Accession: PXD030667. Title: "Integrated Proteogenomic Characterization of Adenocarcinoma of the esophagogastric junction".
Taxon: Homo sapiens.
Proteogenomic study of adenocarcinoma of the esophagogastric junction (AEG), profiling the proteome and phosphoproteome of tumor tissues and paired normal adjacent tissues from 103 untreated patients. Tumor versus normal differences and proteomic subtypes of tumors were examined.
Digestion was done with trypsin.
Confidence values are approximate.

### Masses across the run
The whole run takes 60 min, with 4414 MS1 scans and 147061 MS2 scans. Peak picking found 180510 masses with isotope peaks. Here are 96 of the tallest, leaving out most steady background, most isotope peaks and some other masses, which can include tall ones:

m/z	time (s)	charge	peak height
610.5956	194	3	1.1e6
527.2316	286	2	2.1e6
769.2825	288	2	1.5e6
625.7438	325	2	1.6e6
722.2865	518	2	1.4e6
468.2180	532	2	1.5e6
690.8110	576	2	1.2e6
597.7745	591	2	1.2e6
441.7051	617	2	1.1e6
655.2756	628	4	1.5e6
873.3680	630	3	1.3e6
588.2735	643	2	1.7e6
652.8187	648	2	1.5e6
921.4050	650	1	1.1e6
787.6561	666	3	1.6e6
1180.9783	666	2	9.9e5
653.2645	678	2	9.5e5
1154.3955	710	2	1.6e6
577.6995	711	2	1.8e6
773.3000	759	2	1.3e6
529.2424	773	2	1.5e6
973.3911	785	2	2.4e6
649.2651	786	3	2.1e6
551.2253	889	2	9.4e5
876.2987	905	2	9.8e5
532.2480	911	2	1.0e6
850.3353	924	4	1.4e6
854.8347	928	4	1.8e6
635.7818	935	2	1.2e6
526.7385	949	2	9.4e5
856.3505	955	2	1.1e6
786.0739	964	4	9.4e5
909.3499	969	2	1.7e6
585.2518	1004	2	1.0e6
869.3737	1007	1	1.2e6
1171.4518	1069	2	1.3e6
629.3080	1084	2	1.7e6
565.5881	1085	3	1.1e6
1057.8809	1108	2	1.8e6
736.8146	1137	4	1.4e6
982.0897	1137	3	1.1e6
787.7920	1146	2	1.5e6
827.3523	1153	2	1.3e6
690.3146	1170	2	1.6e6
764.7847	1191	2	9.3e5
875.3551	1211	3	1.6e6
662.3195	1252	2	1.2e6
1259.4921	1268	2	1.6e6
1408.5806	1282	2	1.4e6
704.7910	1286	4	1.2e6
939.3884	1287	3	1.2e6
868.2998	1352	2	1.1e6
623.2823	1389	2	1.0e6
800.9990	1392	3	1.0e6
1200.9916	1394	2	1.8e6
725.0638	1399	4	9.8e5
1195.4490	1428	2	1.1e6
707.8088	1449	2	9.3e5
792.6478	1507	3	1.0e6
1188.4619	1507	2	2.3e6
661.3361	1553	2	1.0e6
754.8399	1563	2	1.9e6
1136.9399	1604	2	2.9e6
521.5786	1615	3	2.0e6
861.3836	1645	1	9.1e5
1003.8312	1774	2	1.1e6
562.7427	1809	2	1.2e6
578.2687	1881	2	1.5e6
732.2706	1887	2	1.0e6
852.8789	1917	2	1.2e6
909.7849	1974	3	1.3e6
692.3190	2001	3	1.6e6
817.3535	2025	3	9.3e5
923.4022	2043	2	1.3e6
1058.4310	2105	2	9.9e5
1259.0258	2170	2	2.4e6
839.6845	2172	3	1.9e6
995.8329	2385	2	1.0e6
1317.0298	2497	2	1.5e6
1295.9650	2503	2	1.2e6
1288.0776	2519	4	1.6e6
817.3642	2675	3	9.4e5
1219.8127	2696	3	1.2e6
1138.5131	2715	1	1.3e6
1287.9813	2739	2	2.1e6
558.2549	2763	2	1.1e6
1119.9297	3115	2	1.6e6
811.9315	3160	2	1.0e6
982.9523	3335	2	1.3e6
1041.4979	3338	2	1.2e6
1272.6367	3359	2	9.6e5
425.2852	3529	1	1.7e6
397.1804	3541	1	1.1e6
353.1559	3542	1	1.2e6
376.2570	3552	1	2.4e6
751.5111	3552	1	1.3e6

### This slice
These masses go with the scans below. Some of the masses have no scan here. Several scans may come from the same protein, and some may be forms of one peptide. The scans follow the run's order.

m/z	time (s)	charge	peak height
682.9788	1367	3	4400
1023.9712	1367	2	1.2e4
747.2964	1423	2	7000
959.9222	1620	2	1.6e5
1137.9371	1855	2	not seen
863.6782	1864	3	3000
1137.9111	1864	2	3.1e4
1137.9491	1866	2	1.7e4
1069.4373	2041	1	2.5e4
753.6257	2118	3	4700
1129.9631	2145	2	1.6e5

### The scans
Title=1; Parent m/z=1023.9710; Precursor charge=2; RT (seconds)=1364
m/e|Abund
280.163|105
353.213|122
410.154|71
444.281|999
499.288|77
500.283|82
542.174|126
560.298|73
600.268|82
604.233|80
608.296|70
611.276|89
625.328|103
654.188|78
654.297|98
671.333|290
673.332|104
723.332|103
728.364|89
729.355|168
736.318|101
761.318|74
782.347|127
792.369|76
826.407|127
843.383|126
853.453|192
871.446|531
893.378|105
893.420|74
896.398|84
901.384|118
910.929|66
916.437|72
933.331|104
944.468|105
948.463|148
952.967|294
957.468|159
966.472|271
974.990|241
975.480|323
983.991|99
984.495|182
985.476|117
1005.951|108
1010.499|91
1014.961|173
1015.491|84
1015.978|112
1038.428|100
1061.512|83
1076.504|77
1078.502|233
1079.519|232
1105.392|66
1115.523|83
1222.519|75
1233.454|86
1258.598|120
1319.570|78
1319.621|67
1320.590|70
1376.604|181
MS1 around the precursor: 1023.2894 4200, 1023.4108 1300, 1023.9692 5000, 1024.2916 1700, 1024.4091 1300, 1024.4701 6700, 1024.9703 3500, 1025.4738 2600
Labelled peaks: 444.281 = y4; 871.446 = y8; 1222.519 = y11; 1319.570 = y12; 1376.604 = y13; 499.288 = b4; 671.333 = b6; 728.364 = b7; 901.384 = b17^2+; 853.453 = y8-H2O; 910.929 = y18-H3PO4^2+; 353.213 = b3-H2O; 654.297 = b6-NH3; 1078.502 = b11-H3PO4; 736.318 = b14-NH3^2+; 974.990 = prec-H3PO4^2+; 1014.961 = prec-H2O^2+
Leading candidate: KELQGDGPPSS[Phospho]PTNDPTVK
Posterior probability: 0.85
Alternatives: KELQGDGPPS[Phospho]SPTNDPTVK, probability 0.05

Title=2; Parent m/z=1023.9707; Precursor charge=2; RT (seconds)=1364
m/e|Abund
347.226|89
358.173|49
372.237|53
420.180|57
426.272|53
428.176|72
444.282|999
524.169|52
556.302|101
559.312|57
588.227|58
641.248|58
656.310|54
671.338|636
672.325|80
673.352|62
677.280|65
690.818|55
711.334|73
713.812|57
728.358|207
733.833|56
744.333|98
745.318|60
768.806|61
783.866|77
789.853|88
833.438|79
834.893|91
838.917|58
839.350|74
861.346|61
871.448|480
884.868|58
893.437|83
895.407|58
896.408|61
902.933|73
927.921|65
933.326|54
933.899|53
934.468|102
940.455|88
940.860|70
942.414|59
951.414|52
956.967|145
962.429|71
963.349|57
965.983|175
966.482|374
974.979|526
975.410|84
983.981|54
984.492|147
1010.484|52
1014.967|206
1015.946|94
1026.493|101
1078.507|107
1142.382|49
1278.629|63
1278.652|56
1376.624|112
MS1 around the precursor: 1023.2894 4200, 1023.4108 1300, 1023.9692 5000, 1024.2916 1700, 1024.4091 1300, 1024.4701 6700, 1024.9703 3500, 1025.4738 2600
Same precursor as scan 1 and at about the same time. Recurring here: that scan's b6, b7, y4, y8 and y13.
Labelled peaks: 347.226 = y3; 444.282 = y4; 559.312 = y5; 673.352 = y6; 871.448 = y8; 1376.624 = y13; 895.407 = y17^2+; 556.302 = b5; 671.338 = b6; 728.358 = b7; 426.272 = y4-H2O; 940.455 = y9-H3PO4; 1278.629 = y13-H3PO4; 951.414 = y18-NH3^2+; 711.334 = b7-NH3; 1078.507 = b11-H3PO4; 942.414 = b18-NH3^2+; 974.979 = prec-H3PO4^2+; 1014.967 = prec-H2O^2+; 428.176 = internal-PTND
Leading candidate: KELQGDGPPSS[Phospho]PTNDPTVK
Posterior probability: 0.80
Alternatives: KELQGDGPPS[Phospho]SPTNDPTVK, probability 0.20

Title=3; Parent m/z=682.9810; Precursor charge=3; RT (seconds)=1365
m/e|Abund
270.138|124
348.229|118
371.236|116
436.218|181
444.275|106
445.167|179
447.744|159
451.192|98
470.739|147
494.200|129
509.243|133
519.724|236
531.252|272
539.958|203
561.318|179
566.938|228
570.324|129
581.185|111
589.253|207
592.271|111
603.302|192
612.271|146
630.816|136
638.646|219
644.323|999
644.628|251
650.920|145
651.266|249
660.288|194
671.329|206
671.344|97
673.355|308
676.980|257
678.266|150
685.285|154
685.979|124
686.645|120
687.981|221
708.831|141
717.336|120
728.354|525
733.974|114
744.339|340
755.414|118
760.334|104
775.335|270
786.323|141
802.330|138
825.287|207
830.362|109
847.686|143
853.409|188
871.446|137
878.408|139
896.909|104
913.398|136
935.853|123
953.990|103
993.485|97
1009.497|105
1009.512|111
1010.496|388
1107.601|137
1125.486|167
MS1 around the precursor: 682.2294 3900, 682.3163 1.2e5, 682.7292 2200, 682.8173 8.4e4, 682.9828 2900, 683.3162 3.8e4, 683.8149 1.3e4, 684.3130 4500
The same neutral mass as scan 1, in a different charge state and at about the same time. Shared peaks include that scan's b6, b7, y4 and y8.
Labelled peaks: 444.275 = y4; 673.355 = y6; 871.446 = y8; 436.218 = y8^2+; 519.724 = y9^2+; 1125.486 = y10; 660.288 = y12^2+; 671.329 = b6; 728.354 = b7; 1009.497 = b10; 802.330 = b15^2+; 470.739 = y9-H3PO4^2+; 830.362 = y16-NH3^2+; 270.138 = b5-NH3^2+; 676.980 = prec-H2O^3+
Leading candidate: KELQGDGPPSS[Phospho]PTNDPTVK
Posterior probability: 0.90

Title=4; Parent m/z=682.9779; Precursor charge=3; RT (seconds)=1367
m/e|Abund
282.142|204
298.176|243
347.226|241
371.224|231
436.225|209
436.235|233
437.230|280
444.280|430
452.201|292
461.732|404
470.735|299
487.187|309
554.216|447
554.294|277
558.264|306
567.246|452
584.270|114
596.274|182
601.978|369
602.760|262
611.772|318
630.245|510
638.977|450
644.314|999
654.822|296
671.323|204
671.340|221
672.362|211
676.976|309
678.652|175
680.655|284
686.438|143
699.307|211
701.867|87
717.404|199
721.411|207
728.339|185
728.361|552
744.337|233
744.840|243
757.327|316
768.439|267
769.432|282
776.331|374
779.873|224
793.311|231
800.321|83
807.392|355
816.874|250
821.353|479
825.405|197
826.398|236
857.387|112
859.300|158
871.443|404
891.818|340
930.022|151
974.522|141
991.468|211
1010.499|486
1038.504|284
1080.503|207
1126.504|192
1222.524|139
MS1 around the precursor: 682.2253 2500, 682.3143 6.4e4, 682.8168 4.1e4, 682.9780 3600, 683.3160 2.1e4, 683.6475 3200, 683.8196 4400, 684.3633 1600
The same precursor as scan 3 and at about the same time. The peaks in common include scan 3's b6, b7, y4, y8 and y8^2+.
Labelled peaks: 347.226 = y3; 444.280 = y4; 871.443 = y8; 436.225 = y8^2+; 1222.524 = y11; 611.772 = y11^2+; 371.224 = b3; 671.340 = b6; 728.361 = b7; 825.405 = b8; 461.732 = b9^2+; 470.735 = y9-H3PO4^2+; 602.760 = y11-H2O^2+; 807.392 = b8-H2O; 991.468 = b10-H2O; 793.311 = b15-H2O^2+; 676.976 = prec-H2O^3+; 282.142 = internal-PPS; 298.176 = internal-PTV
Leading candidate: KELQGDGPPSS[Phospho]PTNDPTVK
Posterior probability: 0.95

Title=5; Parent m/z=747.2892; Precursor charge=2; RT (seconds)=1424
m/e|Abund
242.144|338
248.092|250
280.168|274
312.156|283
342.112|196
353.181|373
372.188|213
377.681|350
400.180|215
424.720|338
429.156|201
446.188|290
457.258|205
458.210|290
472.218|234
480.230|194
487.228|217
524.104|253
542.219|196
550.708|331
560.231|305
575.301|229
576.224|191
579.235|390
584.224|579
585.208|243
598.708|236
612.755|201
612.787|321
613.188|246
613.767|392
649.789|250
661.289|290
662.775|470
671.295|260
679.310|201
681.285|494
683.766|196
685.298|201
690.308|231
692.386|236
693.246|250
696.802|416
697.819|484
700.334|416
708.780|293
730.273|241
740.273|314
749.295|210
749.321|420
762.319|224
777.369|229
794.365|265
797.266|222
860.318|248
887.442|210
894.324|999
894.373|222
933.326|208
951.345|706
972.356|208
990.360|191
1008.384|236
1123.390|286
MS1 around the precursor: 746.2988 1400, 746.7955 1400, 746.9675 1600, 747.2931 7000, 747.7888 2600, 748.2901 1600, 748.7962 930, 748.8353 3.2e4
Labelled peaks: 248.092 = y2; 446.188 = y4; 613.188 = y5; 797.266 = y7; 894.324 = y8; 951.345 = y9; 1123.390 = y11; 794.365 = b8; 429.156 = y4-NH3; 933.326 = y9-H2O; 353.181 = b3-H2O; 679.310 = b7-H2O
Leading candidate: ELQGDGPPSS[Phospho]PTND
Posterior probability: 0.95

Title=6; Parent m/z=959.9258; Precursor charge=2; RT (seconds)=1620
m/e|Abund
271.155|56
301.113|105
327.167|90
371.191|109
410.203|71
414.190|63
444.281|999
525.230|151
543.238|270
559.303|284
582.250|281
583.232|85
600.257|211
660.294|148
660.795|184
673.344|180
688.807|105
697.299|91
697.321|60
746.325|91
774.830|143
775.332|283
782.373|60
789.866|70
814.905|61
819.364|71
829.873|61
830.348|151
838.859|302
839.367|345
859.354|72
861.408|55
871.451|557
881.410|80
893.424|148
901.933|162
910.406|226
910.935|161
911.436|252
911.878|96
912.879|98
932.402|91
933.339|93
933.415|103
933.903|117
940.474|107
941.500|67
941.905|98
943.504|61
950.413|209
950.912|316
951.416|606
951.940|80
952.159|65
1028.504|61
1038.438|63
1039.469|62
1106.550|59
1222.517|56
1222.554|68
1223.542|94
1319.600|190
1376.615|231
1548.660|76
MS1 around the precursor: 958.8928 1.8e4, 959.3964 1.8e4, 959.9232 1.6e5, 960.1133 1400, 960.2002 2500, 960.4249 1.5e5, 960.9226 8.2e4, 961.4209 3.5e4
Relative to scan 4, this peptide measures about 128.07 Da lighter. The peaks in common include scan 4's y4, y8 and y11. Shifted by that mass: that scan's b8 to 697.321 (b7 here).
Labelled peaks: 444.281 = y4; 559.303 = y5; 673.344 = y6; 871.451 = y8; 1038.438 = y9; 1222.517 = y11; 1319.600 = y12; 660.294 = y12^2+; 1376.615 = y13; 688.807 = y13^2+; 746.325 = y14^2+; 1548.660 = y15; 774.830 = y15^2+; 838.859 = y16^2+; 371.191 = b3; 543.238 = b5; 600.257 = b6; 697.321 = b7; 881.410 = b9; 940.474 = y9-H3PO4; 789.866 = y16-H3PO4^2+; 830.348 = y16-NH3^2+; 410.203 = b4-H2O; 525.230 = b5-H2O; 582.250 = b6-H2O; 583.232 = b6-NH3; 950.413 = b10-H3PO4; 910.935 = prec-H3PO4^2+; 950.912 = prec-H2O^2+; 951.416 = prec-NH3^2+; 301.113 = internal-QGD; 660.795 = y12^2+ isotope; 839.367 = y16^2+ isotope; 911.436 = prec-H3PO4^2+ isotope
Leading candidate: ELQGDGPPSS[Phospho]PTNDPTVK
Posterior probability: 0.90
Alternatives: ELQGDGPPSSPT[Phospho]NDPTVK, probability 0.10

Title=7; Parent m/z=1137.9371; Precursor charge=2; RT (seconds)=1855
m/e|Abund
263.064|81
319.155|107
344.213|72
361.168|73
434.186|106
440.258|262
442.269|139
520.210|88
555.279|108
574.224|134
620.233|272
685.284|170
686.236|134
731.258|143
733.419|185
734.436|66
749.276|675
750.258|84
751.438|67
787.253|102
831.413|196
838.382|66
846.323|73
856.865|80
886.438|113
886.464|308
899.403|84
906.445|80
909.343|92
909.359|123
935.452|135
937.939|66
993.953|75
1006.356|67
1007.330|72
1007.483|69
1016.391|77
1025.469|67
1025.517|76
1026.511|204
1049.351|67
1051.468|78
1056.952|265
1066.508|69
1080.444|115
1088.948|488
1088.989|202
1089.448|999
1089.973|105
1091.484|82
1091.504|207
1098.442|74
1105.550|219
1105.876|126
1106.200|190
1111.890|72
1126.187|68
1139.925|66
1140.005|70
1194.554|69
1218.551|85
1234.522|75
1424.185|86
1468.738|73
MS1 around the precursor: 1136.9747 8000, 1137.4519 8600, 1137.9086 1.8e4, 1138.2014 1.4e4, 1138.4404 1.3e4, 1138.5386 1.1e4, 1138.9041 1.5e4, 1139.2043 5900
Labelled peaks: 434.186 = y4; 787.253 = y7; 1007.330 = y9; 620.233 = b5; 749.276 = b6; 846.323 = b7; 909.359 = y9-H3PO4; 1234.522 = y12-H3PO4; 731.258 = b6-H2O; 1088.948 = prec-H3PO4^2+; 1089.448 = prec-H3PO4^2+ isotope
Leading candidate: KNDM[Oxidation]DEPPPLDYGS[Phospho]GEDDGK
Posterior probability: 0.90

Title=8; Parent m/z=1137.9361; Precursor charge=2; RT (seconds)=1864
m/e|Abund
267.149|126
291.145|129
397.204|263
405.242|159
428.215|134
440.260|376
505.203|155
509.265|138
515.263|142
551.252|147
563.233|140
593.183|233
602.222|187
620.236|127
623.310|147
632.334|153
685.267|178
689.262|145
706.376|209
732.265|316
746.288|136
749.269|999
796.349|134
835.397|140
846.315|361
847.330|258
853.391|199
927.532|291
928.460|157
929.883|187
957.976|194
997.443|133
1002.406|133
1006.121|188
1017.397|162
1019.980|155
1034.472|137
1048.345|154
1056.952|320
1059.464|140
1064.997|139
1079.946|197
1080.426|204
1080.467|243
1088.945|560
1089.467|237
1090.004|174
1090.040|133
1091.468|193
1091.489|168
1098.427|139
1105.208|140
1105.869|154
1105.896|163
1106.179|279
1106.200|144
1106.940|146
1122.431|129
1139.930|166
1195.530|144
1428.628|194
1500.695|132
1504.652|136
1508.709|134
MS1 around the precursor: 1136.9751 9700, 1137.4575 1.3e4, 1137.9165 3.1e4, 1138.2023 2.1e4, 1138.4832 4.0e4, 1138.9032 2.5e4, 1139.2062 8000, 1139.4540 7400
The same precursor as scan 7 and at about the same time. Recurring here: that scan's b5, b6 and b7.
Labelled peaks: 563.233 = y5; 505.203 = b4; 620.236 = b5; 749.269 = b6; 846.315 = b7; 689.262 = y7-H3PO4; 746.288 = y8-H3PO4; 1428.628 = y14-H3PO4; 602.222 = b5-H2O; 732.265 = b6-NH3; 929.883 = b17-H3PO4^2+; 1088.945 = prec-H3PO4^2+
Leading candidate: KNDM[Oxidation]DEPPPLDYGS[Phospho]GEDDGK
Posterior probability: 0.90

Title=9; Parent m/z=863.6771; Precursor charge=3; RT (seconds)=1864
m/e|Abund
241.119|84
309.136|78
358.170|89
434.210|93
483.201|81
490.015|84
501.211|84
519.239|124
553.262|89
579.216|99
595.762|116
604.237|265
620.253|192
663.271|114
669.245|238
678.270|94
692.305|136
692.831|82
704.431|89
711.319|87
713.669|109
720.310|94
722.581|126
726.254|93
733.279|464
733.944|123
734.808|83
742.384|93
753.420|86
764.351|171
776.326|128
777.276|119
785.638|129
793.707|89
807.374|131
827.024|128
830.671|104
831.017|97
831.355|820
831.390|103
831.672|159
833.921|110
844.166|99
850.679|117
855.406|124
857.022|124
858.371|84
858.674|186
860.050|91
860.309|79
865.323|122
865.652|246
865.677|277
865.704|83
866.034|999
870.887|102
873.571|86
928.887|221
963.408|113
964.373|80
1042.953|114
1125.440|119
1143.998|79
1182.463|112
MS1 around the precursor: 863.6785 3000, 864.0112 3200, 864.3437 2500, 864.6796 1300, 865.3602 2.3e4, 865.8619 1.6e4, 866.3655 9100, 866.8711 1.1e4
Labelled peaks: 669.245 = y12^2+; 928.887 = y17^2+; 358.170 = b3; 604.237 = b5; 733.279 = b6; 620.253 = y12-H3PO4^2+; 831.017 = prec-H3PO4^3+
Leading candidate: KNDMDEPPPLDYGS[Phospho]GEDDGKSDK
Posterior probability: 0.75
Alternatives: KNDMDEPPPLDYGSGEDDGKS[Phospho]DK, probability 0.10; KNDMDEPPPLDY[Phospho]GSGEDDGKSDK, probability 0.05

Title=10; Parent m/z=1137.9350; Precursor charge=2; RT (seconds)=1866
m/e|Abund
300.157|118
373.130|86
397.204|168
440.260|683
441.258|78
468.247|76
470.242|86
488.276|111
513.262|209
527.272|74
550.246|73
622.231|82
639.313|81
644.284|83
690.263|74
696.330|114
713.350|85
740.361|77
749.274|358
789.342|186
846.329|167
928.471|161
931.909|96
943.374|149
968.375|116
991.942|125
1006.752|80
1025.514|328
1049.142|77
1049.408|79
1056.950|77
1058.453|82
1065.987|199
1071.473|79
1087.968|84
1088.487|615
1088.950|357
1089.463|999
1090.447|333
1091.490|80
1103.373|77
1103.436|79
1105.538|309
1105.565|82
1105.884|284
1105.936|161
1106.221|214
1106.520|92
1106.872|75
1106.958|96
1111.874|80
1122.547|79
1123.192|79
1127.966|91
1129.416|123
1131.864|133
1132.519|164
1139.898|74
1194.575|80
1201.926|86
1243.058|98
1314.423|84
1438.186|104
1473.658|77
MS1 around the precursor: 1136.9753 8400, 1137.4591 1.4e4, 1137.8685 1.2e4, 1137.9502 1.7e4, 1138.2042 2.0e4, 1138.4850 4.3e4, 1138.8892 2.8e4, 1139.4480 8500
Labelled peaks: 749.274 = b6; 846.329 = b7; 943.374 = b8; 1088.950 = prec-H3PO4^2+; 1105.936 = prec-CH4SO^2+; 1129.416 = prec-NH3^2+
Leading candidate: KNDM[Oxidation]DEPPPLDYGS[Phospho]GEDDGK
Posterior probability: 0.50
Alternatives: KNDM[Oxidation]DEPPPLDY[Phospho]GSGEDDGK, probability 0.10

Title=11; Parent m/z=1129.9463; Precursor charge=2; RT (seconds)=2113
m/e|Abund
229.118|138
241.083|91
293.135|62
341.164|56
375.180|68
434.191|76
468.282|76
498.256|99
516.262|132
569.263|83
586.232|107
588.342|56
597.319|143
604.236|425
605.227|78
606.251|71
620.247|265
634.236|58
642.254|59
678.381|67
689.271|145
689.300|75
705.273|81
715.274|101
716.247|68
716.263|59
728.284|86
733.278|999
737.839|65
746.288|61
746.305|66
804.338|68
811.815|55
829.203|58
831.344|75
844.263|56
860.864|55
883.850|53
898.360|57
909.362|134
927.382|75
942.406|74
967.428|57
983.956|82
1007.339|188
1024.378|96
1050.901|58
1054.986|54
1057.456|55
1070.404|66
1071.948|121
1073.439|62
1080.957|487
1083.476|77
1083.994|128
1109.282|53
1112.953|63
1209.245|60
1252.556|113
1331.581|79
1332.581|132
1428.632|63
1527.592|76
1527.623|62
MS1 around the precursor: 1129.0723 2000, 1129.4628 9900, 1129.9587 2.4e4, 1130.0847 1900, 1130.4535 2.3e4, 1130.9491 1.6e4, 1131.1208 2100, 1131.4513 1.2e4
Compared with scan 7, the neutral mass is about 15.98 Da lighter. The peaks in common include scan 7's y4 and y9. Moved by the same mass: scan 7's b6 to 733.278.
Labelled peaks: 434.191 = y4; 620.247 = y6; 844.263 = y8; 1007.339 = y9; 715.274 = y13^2+; 604.236 = b5; 733.278 = b6; 927.382 = b8; 569.263 = b10^2+; 1252.556 = b11; 689.271 = y7-H3PO4; 746.288 = y8-H3PO4; 1024.378 = y10-H3PO4; 1331.581 = y13-H3PO4; 1428.632 = y14-H3PO4; 586.232 = b5-H2O; 716.247 = b6-NH3; 909.362 = b8-H2O; 1080.957 = prec-H3PO4^2+; 229.118 = internal-LD
Leading candidate: KNDMDEPPPLDYGS[Phospho]GEDDGK
Posterior probability: 0.99

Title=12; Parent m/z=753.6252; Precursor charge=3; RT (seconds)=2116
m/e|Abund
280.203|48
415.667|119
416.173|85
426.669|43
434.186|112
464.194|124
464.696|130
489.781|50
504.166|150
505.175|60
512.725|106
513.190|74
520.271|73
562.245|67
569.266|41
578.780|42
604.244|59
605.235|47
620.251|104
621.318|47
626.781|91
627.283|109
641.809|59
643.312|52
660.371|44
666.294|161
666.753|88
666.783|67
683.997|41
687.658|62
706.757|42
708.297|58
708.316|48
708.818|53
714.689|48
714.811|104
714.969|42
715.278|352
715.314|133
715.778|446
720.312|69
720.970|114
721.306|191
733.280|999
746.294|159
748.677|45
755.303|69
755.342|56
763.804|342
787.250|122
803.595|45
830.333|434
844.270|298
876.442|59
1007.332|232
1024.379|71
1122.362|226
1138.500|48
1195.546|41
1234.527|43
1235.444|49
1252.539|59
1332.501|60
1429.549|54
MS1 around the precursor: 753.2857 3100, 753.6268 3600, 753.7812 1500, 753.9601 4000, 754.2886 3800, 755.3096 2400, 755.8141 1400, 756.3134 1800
The same neutral mass as scan 11, at another charge and at about the same time. The peaks in common include that scan's b6, b10^2+, b11, y4, y6, y8, y9 and y13^2+.
Labelled peaks: 434.186 = y4; 620.251 = y6; 787.250 = y7; 844.270 = y8; 1007.332 = y9; 504.166 = y9^2+; 1122.362 = y10; 1235.444 = y11; 1332.501 = y12; 666.753 = y12^2+; 1429.549 = y13; 715.278 = y13^2+; 763.804 = y14^2+; 604.244 = b5; 733.280 = b6; 830.333 = b7; 415.667 = b7^2+; 464.194 = b8^2+; 512.725 = b9^2+; 569.266 = b10^2+; 1252.539 = b11; 626.781 = b11^2+; 708.316 = b12^2+; 416.173 = y4-H2O; 746.294 = y8-H3PO4; 1024.379 = y10-H3PO4; 666.294 = y13-H3PO4^2+; 706.757 = y13-NH3^2+; 714.811 = y14-H3PO4^2+; 1234.527 = b11-H2O; 720.970 = prec-H3PO4^3+; 520.271 = internal-PPPLD; 464.696 = b8^2+ isotope; 627.283 = b11^2+ isotope; 708.818 = b12^2+ isotope; 715.314 = y14-H3PO4^2+ isotope; 715.778 = y13^2+ isotope; 721.306 = prec-H3PO4^3+ isotope
Leading candidate: KNDMDEPPPLDYGS[Phospho]GEDDGK
Posterior probability: 0.99

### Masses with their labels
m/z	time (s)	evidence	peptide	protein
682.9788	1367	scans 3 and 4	KELQGDGPPSS[Phospho]PTNDPTVK	CHD3
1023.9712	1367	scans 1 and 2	KELQGDGPPSS[Phospho]PTNDPTVK (site uncertain)	CHD3
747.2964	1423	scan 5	ELQGDGPPSS[Phospho]PTND	CHD3
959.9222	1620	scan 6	ELQGDGPPSS[Phospho]PTNDPTVK (site uncertain)	CHD3
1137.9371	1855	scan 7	KNDM[Oxidation]DEPPPLDYGS[Phospho]GEDDGK	CHD3
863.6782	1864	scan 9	KNDMDEPPPLDYGS[Phospho]GEDDGKSDK (site uncertain)	CHD3
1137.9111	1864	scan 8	KNDM[Oxidation]DEPPPLDYGS[Phospho]GEDDGK	CHD3
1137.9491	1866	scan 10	KNDM[Oxidation]DEPPPLDYGS[Phospho]GEDDGK (only a guess)	CHD3, if the peptide is right
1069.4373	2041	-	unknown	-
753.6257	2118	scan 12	KNDMDEPPPLDYGS[Phospho]GEDDGK	CHD3
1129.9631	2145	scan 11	KNDMDEPPPLDYGS[Phospho]GEDDGK	CHD3

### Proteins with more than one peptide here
- Scans 1, 2, 3, 4, 5, 6, 7, 8, 9, 11 and 12: 5 peptides of Chromodomain-helicase-DNA-binding protein 3 (CHD3, Q12873). These scans cover residues 584-606 and 703-721 of its 2000 residues. Scan 10 may belong here too.